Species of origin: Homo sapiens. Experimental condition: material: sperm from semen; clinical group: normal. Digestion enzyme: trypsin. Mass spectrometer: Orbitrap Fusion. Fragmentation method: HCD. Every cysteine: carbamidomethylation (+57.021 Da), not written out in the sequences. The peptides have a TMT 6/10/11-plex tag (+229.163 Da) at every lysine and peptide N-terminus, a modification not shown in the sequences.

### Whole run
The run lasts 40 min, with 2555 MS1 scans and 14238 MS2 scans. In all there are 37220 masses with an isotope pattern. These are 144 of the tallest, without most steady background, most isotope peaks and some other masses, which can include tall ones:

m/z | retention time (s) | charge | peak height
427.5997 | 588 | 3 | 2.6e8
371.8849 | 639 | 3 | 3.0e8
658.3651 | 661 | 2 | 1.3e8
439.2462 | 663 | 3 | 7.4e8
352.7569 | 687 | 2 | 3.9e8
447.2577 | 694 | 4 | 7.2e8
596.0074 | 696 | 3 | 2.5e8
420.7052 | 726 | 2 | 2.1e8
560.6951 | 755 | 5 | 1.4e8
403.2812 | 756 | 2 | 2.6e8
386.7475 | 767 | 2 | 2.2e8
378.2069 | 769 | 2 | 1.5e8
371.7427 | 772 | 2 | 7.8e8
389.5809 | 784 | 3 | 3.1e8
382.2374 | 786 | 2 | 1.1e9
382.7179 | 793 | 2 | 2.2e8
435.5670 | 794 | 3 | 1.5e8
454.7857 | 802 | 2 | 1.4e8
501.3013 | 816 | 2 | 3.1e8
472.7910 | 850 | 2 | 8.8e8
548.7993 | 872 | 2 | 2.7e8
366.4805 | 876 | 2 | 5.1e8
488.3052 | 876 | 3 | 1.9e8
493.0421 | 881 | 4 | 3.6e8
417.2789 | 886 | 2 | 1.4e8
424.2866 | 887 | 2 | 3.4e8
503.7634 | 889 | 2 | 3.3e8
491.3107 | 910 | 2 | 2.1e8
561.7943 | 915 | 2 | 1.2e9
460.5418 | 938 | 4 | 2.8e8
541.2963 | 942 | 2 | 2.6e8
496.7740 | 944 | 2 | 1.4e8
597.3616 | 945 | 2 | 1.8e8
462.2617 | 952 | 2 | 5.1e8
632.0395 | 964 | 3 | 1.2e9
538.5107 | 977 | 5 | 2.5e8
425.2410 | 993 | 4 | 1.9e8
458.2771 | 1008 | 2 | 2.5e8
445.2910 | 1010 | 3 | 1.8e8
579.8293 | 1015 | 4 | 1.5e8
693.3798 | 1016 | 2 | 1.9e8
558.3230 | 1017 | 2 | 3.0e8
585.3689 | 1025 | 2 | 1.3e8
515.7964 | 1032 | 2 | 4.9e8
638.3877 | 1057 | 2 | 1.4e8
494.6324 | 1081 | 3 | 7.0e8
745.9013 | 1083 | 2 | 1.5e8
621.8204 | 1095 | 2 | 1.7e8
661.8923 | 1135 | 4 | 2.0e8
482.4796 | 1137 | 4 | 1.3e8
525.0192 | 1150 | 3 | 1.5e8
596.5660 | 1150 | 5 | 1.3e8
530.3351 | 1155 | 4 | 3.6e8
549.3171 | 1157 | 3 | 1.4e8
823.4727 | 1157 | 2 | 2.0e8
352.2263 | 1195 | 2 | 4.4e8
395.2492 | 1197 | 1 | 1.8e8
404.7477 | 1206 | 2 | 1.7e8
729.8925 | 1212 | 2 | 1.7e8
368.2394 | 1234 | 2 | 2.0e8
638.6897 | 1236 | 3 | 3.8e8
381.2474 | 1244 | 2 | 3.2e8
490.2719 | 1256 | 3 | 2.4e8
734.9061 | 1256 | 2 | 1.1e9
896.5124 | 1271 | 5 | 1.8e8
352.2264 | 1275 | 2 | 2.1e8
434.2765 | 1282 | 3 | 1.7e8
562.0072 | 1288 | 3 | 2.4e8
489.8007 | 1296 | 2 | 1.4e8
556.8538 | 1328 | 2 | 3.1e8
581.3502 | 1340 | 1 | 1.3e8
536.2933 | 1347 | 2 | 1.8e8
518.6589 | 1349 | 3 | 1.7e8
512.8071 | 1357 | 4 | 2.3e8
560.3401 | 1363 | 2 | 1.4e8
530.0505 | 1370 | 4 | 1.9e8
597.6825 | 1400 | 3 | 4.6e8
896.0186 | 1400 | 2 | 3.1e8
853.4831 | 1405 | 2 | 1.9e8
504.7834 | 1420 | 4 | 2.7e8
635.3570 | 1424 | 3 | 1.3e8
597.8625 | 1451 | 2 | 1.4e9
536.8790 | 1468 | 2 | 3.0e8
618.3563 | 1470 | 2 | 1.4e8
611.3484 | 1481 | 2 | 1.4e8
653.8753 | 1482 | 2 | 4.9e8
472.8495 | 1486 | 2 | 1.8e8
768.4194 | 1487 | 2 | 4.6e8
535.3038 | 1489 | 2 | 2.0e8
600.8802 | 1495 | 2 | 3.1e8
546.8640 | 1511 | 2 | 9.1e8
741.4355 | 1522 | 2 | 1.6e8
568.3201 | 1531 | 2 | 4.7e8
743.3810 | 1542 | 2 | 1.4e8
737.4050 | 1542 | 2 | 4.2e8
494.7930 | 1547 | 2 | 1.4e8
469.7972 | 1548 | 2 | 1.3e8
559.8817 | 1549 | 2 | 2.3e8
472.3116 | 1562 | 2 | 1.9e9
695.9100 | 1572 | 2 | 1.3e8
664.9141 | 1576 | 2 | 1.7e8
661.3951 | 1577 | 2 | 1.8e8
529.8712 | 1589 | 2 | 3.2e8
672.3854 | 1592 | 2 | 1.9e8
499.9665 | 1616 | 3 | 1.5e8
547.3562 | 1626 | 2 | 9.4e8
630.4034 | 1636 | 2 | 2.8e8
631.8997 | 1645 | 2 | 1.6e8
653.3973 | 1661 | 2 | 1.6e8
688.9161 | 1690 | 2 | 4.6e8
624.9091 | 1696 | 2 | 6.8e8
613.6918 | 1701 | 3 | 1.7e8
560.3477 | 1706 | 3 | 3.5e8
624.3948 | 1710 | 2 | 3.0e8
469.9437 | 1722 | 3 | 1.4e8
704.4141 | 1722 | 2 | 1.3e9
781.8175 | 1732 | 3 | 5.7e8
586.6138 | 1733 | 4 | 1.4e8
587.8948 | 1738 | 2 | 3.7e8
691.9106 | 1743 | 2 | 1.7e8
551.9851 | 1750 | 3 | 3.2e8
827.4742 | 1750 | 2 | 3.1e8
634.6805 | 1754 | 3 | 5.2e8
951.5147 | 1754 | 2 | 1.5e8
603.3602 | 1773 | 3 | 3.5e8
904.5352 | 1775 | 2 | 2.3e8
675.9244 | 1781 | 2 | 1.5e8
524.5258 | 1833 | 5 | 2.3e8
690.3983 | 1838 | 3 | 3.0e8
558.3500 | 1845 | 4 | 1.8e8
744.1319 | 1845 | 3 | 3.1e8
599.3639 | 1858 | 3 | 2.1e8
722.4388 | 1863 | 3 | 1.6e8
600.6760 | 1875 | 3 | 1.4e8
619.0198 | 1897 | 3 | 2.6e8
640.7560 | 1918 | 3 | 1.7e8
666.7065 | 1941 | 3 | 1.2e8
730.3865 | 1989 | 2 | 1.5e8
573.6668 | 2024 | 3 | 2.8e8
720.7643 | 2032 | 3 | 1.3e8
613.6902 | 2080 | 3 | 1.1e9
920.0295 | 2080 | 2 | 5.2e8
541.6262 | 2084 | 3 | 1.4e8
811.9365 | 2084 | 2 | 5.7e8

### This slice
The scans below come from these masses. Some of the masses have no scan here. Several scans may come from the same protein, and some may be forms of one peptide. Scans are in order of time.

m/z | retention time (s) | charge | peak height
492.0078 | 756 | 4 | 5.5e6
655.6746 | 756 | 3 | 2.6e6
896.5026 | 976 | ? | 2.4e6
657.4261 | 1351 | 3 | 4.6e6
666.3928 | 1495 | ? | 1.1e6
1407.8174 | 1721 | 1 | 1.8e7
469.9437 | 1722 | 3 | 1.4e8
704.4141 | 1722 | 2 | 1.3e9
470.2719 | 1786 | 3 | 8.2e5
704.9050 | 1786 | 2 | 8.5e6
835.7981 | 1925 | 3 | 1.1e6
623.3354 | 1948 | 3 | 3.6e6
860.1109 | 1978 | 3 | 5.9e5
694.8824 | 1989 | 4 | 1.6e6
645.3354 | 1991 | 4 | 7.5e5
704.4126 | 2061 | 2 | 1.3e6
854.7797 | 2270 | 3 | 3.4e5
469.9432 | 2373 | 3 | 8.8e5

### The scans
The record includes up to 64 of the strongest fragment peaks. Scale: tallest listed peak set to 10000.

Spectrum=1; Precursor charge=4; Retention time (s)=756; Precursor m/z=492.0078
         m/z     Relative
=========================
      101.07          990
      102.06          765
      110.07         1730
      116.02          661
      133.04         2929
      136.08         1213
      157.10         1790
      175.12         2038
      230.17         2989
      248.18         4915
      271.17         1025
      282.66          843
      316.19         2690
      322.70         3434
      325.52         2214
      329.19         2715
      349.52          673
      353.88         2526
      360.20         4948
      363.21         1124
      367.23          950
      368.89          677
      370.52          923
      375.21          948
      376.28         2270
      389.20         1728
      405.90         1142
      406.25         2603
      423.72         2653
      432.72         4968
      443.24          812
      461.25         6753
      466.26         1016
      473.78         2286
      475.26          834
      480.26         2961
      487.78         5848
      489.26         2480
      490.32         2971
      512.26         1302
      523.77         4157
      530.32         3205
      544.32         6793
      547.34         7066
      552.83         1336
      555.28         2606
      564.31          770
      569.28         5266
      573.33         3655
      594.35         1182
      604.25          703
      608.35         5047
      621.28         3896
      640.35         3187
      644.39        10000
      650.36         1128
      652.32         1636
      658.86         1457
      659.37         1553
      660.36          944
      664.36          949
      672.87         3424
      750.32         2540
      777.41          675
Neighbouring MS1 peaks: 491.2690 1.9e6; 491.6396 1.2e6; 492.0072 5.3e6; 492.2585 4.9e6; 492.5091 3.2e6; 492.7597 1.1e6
Explained peaks: 376.28 = y1, 490.32 = y2, 547.34 = y3, 644.39 = y4, 322.70 = y4²⁺, 640.35 = b3, 777.41 = b4, 389.20 = b4²⁺, 432.72 = b5²⁺, 489.26 = b6²⁺, 569.28 = b7²⁺, 423.72 = b5-H2O²⁺, 480.26 = b6-H2O²⁺, 652.32 = b9-H2O²⁺, 110.07 = immonium H, 133.04 = immonium C(cam), 230.17 = intact tag
Ranked matches:
1. CLHHSICPSPGNK	0.90
Source protein: A-kinase anchor protein 4 (AKAP4, Q5JQC9)

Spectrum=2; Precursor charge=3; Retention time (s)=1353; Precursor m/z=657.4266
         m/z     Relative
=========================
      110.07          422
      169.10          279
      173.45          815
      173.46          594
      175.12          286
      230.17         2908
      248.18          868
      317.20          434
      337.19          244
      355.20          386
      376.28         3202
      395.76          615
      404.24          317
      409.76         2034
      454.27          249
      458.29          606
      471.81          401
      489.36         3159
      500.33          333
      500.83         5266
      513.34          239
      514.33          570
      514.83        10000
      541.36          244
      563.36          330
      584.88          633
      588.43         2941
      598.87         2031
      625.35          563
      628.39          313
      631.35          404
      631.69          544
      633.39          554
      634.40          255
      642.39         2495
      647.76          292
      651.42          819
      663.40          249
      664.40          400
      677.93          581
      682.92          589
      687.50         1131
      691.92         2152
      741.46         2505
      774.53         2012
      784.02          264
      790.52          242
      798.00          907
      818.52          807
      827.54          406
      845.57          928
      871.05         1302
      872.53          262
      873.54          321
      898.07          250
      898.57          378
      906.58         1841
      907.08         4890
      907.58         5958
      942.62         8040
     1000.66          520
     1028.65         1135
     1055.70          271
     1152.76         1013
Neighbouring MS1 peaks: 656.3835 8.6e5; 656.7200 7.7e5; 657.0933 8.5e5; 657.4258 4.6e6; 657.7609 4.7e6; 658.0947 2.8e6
Explained peaks: 376.28 = y1, 489.36 = y2, 588.43 = y3, 687.50 = y4, 774.53 = y5, 845.57 = y6, 942.62 = y7, 471.81 = y7²⁺, 1055.70 = y8, 1152.76 = y9, 784.02 = y11²⁺, 827.54 = y12²⁺, 317.20 = b1, 404.24 = b2, 818.52 = b4, 409.76 = b4²⁺, 458.29 = b5²⁺, 1028.65 = b6, 514.83 = b6²⁺, 563.36 = b7²⁺, 598.87 = b8²⁺, 642.39 = b9²⁺, 691.92 = b10²⁺, 741.46 = b11²⁺, 798.00 = b12²⁺, 633.39 = b9-H2O²⁺, 682.92 = b10-H2O²⁺, 790.52 = a4, 1000.66 = a6, 651.42 = precursor-H2O³⁺, 169.10 = internal PA, 355.20 = internal PASV, 454.27 = internal PASVV, 230.17 = intact tag
Ranked matches:
1. SSGKPIPASVVLK	0.99
Source protein: A-kinase anchor protein 4 (AKAP4, Q5JQC9)

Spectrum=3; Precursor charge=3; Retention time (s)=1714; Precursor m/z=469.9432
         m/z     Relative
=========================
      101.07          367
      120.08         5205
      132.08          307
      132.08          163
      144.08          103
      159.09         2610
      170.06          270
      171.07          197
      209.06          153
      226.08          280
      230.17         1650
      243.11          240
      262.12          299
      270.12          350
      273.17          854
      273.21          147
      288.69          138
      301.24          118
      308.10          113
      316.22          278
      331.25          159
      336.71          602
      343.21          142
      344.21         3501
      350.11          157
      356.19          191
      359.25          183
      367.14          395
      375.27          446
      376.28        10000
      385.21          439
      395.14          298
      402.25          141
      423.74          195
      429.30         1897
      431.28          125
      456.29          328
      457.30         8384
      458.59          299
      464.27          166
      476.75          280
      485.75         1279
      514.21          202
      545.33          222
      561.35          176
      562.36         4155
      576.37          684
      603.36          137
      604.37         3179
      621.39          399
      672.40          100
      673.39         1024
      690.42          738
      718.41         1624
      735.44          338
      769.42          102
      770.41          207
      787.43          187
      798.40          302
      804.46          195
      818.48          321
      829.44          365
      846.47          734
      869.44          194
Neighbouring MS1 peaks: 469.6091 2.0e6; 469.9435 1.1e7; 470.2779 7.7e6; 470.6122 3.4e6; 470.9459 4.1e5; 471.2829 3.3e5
Explained peaks: 376.28 = y1, 562.36 = y2, 690.42 = y3, 804.46 = y4, 344.21 = b1, 457.30 = b2, 604.37 = b3, 718.41 = b4, 846.47 = b5, 359.25 = y1-NH3, 545.33 = y2-NH3, 273.17 = y2-NH3²⁺, 672.40 = y3-H2O, 673.39 = y3-NH3, 787.43 = y4-NH3, 829.44 = b5-NH3, 316.22 = a1, 429.30 = a2, 576.37 = a3, 818.48 = a5, 464.27 = precursor-NH3³⁺, 243.11 = internal NQ, 262.12 = internal FN, 101.07 = immonium Q, 120.08 = immonium F, 159.09 = immonium W, 230.17 = intact tag
Ranked matches:
1. NLFNQWK	0.99
Source protein: A-kinase anchor protein 4 (AKAP4, Q5JQC9)

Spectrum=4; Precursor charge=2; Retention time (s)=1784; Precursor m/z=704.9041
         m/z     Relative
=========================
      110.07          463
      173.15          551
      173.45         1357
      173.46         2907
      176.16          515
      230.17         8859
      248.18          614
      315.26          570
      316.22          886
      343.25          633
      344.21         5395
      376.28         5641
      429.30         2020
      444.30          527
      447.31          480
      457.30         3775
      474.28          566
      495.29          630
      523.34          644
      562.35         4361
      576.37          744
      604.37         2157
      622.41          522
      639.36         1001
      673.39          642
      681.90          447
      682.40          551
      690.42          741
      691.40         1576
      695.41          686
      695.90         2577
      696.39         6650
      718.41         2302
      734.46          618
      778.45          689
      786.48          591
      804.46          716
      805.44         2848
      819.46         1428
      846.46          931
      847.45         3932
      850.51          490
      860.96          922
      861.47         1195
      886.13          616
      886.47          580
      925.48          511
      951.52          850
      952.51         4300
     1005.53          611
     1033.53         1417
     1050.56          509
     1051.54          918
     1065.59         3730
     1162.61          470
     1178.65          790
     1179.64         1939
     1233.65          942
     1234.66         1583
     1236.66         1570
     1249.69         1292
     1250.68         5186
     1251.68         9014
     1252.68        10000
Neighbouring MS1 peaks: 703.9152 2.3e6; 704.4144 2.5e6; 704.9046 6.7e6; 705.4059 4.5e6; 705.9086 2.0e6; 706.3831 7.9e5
Compared with scan 3, this peptide measures about 0.99 Da heavier. Shared peaks include scan 3's b1, b2, b3, b4, y1 and y2. Moved by the same mass: scan 3's b5 to 847.45, y3 to 691.40, y4 to 805.44.
Explained peaks: 376.28 = y1, 562.35 = y2, 691.40 = y3, 805.44 = y4, 952.51 = y5, 1065.59 = y6, 344.21 = b1, 457.30 = b2, 604.37 = b3, 718.41 = b4, 847.45 = b5, 1033.53 = b6, 673.39 = y3-H2O, 316.22 = a1, 429.30 = a2, 576.37 = a3, 690.42 = a4, 819.46 = a5, 1005.53 = a6, 695.90 = precursor-H2O²⁺, 696.39 = precursor-NH3²⁺, 230.17 = intact tag
Ranked matches:
1. NLFNQ(deam)WK	0.98
Source protein: A-kinase anchor protein 4 (AKAP4, Q5JQC9)

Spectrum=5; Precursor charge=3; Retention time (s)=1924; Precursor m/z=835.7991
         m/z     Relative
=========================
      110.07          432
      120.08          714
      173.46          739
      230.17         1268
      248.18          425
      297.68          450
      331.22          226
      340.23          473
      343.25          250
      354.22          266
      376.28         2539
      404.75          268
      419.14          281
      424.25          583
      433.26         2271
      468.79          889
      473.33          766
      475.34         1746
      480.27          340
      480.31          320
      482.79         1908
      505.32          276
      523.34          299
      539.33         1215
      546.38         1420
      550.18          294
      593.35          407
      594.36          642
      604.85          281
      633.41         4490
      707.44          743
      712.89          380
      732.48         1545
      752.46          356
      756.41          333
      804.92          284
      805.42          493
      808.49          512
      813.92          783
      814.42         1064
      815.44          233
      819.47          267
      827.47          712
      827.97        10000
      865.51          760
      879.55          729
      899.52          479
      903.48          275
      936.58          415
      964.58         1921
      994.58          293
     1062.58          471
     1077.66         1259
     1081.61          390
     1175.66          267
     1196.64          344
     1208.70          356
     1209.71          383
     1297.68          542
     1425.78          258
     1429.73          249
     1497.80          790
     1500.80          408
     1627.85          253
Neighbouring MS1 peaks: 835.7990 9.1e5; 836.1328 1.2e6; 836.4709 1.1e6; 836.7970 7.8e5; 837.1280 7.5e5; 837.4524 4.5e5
Explained peaks: 376.28 = y1, 475.34 = y2, 546.38 = y3, 633.41 = y4, 732.48 = y5, 879.55 = y6, 994.58 = y7, 1081.61 = y8, 1196.64 = y9, 1297.68 = y10, 343.25 = b1, 480.31 = b2, 594.36 = b3, 297.68 = b3²⁺, 707.44 = b4, 354.22 = b4²⁺, 808.49 = b5, 404.75 = b5²⁺, 865.51 = b6, 433.26 = b6²⁺, 964.58 = b7, 482.79 = b7²⁺, 1077.66 = b8, 539.33 = b8²⁺, 1208.70 = b9, 604.85 = b9²⁺, 712.89 = b11²⁺, 756.41 = b12²⁺, 813.92 = b13²⁺, 424.25 = b6-H2O²⁺, 804.92 = b13-H2O²⁺, 936.58 = a7, 419.14 = internal TDSD, 110.07 = immonium H, 120.08 = immonium F, 230.17 = intact tag, 805.42 = b13-H2O²⁺ 13C, 814.42 = b13²⁺ 13C, 1209.71 = b9 13C
Ranked matches:
1. LHNITGVLMTDSDFVSAVK	0.99
Source protein: A-kinase anchor protein 4 (AKAP4, Q5JQC9)

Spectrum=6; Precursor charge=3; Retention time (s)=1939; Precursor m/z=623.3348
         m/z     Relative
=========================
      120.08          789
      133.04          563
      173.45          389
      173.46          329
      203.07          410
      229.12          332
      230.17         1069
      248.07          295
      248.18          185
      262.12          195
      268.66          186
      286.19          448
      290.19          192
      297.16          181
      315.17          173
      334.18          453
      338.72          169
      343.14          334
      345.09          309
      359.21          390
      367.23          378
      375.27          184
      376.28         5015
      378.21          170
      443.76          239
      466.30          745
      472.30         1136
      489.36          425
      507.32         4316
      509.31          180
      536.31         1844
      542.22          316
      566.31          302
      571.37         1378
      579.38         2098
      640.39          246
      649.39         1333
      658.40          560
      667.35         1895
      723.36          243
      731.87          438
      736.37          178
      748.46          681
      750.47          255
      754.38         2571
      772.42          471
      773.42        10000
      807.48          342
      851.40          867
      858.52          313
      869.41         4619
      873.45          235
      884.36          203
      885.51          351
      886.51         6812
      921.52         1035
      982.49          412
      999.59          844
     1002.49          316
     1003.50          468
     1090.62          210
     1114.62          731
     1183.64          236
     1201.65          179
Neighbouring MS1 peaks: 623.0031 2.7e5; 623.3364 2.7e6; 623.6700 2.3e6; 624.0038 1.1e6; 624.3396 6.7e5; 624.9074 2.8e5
Explained peaks: 376.28 = y1, 507.32 = y2, 667.35 = y3, 334.18 = y3²⁺, 754.38 = y4, 869.41 = y5, 982.49 = y6, 359.21 = b1, 472.30 = b2, 571.37 = b3, 658.40 = b4, 773.42 = b5, 886.51 = b6, 999.59 = b7, 1114.62 = b8, 1201.65 = b9, 736.37 = y4-H2O, 851.40 = y5-H2O, 640.39 = b4-H2O, 1183.64 = b9-H2O, 858.52 = a6, 203.07 = internal SD, 229.12 = internal DL, 248.07 = internal SC, 133.04 = immonium C(cam), 230.17 = intact tag
Ranked matches:
1. EIVSDLIDSCMK	0.99
Source protein: A-kinase anchor protein 4 (AKAP4, Q5JQC9)

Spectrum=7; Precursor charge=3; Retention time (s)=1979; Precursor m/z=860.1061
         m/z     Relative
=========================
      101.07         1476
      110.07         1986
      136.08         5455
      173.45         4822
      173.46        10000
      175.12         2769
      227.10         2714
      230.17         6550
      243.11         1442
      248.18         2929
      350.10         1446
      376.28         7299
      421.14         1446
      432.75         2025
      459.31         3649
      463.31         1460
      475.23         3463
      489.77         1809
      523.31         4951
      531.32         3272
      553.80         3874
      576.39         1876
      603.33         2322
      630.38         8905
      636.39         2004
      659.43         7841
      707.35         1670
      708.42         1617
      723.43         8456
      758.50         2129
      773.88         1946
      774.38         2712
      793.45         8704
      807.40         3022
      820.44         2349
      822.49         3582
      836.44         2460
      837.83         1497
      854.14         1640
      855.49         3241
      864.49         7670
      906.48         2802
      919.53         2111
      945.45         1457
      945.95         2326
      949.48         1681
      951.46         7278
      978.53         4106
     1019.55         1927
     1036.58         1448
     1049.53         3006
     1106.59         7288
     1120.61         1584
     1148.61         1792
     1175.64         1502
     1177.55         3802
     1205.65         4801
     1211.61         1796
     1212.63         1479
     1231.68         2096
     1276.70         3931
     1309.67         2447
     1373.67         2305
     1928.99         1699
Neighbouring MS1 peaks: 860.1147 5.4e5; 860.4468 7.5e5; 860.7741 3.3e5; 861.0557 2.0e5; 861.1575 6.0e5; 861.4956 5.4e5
Explained peaks: 376.28 = y1, 523.31 = y2, 636.39 = y3, 723.43 = y4, 822.49 = y5, 1373.67 = y10, 531.32 = b3, 630.38 = b4, 793.45 = b5, 864.49 = b6, 978.53 = b7, 1106.59 = b8, 1205.65 = b9, 1276.70 = b10, 459.31 = y2-CH4SO, 659.43 = y4-CH4SO, 758.50 = y5-CH4SO, 1036.58 = y7-CH4SO, 1309.67 = y10-CH4SO, 101.07 = immonium Q, 136.08 = immonium Y, 230.17 = intact tag
Ranked matches:
1. GLMVYANQVASDMM(ox)VSLM(ox)K	0.45
2. GLMVYANQVASDM(ox)MVSLM(ox)K	0.40
The doubt is over which residue is modified.
Source protein: A-kinase anchor protein 4 (AKAP4, Q5JQC9)

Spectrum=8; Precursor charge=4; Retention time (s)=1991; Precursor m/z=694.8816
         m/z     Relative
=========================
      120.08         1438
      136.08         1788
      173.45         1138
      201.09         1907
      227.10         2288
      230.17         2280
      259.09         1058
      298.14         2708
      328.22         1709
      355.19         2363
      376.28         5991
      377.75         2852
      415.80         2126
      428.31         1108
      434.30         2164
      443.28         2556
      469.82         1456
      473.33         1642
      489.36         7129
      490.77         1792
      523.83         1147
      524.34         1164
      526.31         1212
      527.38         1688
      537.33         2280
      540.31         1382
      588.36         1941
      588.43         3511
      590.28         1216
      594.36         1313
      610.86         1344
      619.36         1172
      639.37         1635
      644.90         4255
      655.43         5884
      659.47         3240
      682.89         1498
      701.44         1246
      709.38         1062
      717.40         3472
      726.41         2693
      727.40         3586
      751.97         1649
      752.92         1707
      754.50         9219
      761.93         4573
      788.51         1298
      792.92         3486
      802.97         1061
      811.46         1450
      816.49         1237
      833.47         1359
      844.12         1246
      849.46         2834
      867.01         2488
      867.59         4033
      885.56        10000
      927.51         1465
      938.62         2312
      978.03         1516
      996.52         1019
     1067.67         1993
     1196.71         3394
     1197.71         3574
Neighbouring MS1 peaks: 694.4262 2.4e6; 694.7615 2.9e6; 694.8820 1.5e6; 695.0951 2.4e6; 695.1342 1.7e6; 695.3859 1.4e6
Explained peaks: 619.36 = y9²⁺, 727.40 = y11²⁺, 792.92 = y12²⁺, 849.46 = y13²⁺, 927.51 = y15²⁺, 978.03 = y16²⁺, 594.36 = b3, 709.38 = b4, 355.19 = b4²⁺, 490.77 = b7²⁺, 540.31 = b8²⁺, 120.08 = immonium F, 230.17 = intact tag
Ranked matches:
1. NLHN(deam)ITGVLMTDSDFVSAVKR	0.85
2. anything else	0.15
Source protein: A-kinase anchor protein 4 (AKAP4, Q5JQC9)

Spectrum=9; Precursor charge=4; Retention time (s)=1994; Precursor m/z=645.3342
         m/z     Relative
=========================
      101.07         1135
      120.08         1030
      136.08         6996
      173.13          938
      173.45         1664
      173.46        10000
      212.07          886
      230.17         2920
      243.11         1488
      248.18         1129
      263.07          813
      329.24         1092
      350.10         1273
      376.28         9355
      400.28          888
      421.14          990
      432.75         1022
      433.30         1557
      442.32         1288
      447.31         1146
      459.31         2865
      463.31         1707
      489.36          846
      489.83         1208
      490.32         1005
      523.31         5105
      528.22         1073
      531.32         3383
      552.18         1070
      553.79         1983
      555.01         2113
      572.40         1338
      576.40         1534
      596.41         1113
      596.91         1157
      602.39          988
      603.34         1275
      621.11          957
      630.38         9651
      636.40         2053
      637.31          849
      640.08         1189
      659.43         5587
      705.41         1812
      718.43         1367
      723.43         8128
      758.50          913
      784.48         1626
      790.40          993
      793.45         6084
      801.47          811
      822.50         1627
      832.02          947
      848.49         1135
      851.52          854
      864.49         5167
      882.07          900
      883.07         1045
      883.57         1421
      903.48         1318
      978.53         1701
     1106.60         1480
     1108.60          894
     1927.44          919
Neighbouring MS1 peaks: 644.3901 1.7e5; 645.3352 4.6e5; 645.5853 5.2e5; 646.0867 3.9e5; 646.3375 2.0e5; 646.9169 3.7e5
Explained peaks: 376.28 = y1, 523.31 = y2, 636.40 = y3, 723.43 = y4, 822.50 = y5, 400.28 = b2, 531.32 = b3, 630.38 = b4, 793.45 = b5, 864.49 = b6, 978.53 = b7, 1106.60 = b8, 459.31 = y2-CH4SO, 572.40 = y3-CH4SO, 659.43 = y4-CH4SO, 705.41 = y4-H2O, 758.50 = y5-CH4SO, 602.39 = a4, 243.11 = internal NQ, 263.07 = internal DM(ox), 350.10 = internal SDM(ox), 421.14 = internal ASDM(ox), 101.07 = immonium Q, 136.08 = immonium Y, 230.17 = intact tag
Ranked matches:
1. GLMVYANQVASDM(ox)MVSLM(ox)K	0.50
2. GLMVYANQVASDMM(ox)VSLM(ox)K	0.45
The doubt is over which residue is modified.
Source protein: A-kinase anchor protein 4 (AKAP4, Q5JQC9)

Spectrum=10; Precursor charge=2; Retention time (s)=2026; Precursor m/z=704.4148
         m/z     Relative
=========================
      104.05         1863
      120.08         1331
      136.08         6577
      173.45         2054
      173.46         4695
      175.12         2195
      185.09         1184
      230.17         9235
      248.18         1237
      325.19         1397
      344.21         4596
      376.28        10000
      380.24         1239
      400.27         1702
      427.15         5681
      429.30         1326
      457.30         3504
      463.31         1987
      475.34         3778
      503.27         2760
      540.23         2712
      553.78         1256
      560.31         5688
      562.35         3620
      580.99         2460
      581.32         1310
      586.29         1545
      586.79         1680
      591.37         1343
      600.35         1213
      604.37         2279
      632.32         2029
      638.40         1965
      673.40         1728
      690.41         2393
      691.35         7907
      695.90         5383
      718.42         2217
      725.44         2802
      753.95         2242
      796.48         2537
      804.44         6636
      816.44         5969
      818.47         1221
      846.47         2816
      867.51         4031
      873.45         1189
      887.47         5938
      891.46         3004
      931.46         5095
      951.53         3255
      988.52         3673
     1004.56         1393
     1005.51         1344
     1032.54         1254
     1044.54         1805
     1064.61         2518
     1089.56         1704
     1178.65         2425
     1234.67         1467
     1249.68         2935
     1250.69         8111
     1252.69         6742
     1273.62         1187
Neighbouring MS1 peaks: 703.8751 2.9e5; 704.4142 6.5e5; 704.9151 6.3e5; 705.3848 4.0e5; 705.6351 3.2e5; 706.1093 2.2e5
Same neutral mass as scan 3, in a different charge state, but 5 min later. The peaks in common include scan 3's b1, b2, b3, b5, y1, y2 and y3.
Explained peaks: 376.28 = y1, 562.35 = y2, 690.41 = y3, 951.53 = y5, 1064.61 = y6, 344.21 = b1, 457.30 = b2, 604.37 = b3, 846.47 = b5, 1032.54 = b6, 429.30 = a2, 818.47 = a5, 1004.56 = a6, 695.90 = precursor-NH3²⁺, 120.08 = immonium F, 230.17 = intact tag
Ranked matches:
1. NLFNQWK	0.99
Source protein: A-kinase anchor protein 4 (AKAP4, Q5JQC9)

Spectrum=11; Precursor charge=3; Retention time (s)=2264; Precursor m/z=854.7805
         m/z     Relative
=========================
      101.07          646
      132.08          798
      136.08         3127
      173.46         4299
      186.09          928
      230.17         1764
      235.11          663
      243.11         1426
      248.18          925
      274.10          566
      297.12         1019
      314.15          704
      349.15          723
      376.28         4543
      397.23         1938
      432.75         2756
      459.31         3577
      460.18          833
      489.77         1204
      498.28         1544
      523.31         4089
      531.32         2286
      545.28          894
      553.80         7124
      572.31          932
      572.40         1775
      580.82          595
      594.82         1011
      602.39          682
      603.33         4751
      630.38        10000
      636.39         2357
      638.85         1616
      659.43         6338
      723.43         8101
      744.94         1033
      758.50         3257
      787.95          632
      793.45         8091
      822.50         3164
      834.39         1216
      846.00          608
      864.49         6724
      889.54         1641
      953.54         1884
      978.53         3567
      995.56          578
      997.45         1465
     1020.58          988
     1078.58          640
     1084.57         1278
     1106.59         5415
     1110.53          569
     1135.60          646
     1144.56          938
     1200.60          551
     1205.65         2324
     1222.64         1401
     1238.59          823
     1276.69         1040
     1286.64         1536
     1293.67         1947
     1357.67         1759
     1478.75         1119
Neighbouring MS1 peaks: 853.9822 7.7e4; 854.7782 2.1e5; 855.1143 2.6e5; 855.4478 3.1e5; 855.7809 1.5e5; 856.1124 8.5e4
Explained peaks: 376.28 = y1, 523.31 = y2, 636.39 = y3, 723.43 = y4, 822.50 = y5, 953.54 = y6, 1084.57 = y7, 1286.64 = y9, 1357.67 = y10, 531.32 = b3, 630.38 = b4, 793.45 = b5, 864.49 = b6, 978.53 = b7, 1106.59 = b8, 1205.65 = b9, 1276.69 = b10, 1478.75 = b12, 459.31 = y2-CH4SO, 572.40 = y3-CH4SO, 659.43 = y4-CH4SO, 758.50 = y5-CH4SO, 889.54 = y6-CH4SO, 1020.58 = y7-CH4SO, 1135.60 = y8-CH4SO, 1222.64 = y9-CH4SO, 1293.67 = y10-CH4SO, 602.39 = a4, 186.09 = internal AN, 235.11 = internal YA, 243.11 = internal NQ, 274.10 = internal ASD, 314.15 = internal ANQ, 349.15 = internal YAN, 101.07 = immonium Q, 136.08 = immonium Y, 230.17 = intact tag
Ranked matches:
1. GLMVYANQVASDMMVSLM(ox)K	0.99
Source protein: A-kinase anchor protein 4 (AKAP4, Q5JQC9)

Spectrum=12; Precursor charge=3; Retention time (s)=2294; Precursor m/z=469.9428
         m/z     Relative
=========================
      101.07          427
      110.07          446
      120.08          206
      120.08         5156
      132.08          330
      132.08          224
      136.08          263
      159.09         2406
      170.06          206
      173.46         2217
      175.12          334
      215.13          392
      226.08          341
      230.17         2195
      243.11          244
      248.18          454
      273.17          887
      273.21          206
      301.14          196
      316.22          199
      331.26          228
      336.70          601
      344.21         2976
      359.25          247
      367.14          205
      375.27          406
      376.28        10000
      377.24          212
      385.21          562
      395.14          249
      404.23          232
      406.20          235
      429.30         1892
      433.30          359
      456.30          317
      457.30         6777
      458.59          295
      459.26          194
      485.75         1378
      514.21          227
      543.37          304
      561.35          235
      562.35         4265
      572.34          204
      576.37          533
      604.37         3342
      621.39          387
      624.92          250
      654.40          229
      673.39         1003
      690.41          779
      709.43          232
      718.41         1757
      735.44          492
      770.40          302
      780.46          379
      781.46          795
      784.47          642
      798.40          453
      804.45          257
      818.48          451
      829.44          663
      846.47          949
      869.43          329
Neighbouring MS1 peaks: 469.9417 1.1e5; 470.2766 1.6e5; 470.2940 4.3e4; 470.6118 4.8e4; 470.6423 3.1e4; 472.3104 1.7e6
The same precursor as scan 3, but 10 min later. Shared peaks include that scan's b2, b3, b4, b5, y1, y2, y3 and y4.
Explained peaks: 376.28 = y1, 562.35 = y2, 690.41 = y3, 804.45 = y4, 344.21 = b1, 457.30 = b2, 604.37 = b3, 718.41 = b4, 846.47 = b5, 359.25 = y1-NH3, 273.17 = y2-NH3²⁺, 673.39 = y3-NH3, 829.44 = b5-NH3, 316.22 = a1, 429.30 = a2, 576.37 = a3, 818.48 = a5, 243.11 = internal NQ, 101.07 = immonium Q, 120.08 = immonium F, 159.09 = immonium W, 230.17 = intact tag
Ranked matches:
1. NLFNQWK	0.99
Source protein: A-kinase anchor protein 4 (AKAP4, Q5JQC9)

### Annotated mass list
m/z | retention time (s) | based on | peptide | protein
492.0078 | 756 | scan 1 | CLHHSICPSPGNK | AKAP4
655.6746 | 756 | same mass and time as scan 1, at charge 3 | CLHHSICPSPGNK | AKAP4
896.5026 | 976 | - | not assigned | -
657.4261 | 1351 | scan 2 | SSGKPIPASVVLK | AKAP4
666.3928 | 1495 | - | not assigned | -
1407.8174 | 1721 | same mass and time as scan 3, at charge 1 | NLFNQWK | AKAP4
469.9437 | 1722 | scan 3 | NLFNQWK | AKAP4
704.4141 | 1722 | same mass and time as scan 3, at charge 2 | NLFNQWK | AKAP4
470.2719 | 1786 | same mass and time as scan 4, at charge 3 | NLFNQ(deam)WK | AKAP4
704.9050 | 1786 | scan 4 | NLFNQ(deam)WK | AKAP4
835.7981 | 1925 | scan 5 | LHNITGVLMTDSDFVSAVK | AKAP4
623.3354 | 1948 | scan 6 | EIVSDLIDSCMK | AKAP4
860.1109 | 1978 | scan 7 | GLMVYANQVASDMM(ox)VSLM(ox)K (site uncertain) | AKAP4
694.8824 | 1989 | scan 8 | NLHN(deam)ITGVLMTDSDFVSAVKR | AKAP4
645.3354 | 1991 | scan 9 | GLMVYANQVASDM(ox)MVSLM(ox)K (site uncertain) | AKAP4
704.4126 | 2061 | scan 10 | NLFNQWK | AKAP4
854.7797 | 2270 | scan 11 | GLMVYANQVASDMMVSLM(ox)K | AKAP4
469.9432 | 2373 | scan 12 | NLFNQWK | AKAP4

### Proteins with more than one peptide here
- Scans 1, 2, 3, 4, 5, 6, 7, 8, 9, 10, 11 and 12: 7 peptides of A-kinase anchor protein 4 (AKAP4, Q5JQC9). These scans cover residues 246-258, 332-350, 356-368 and 377-416 of its 854 residues.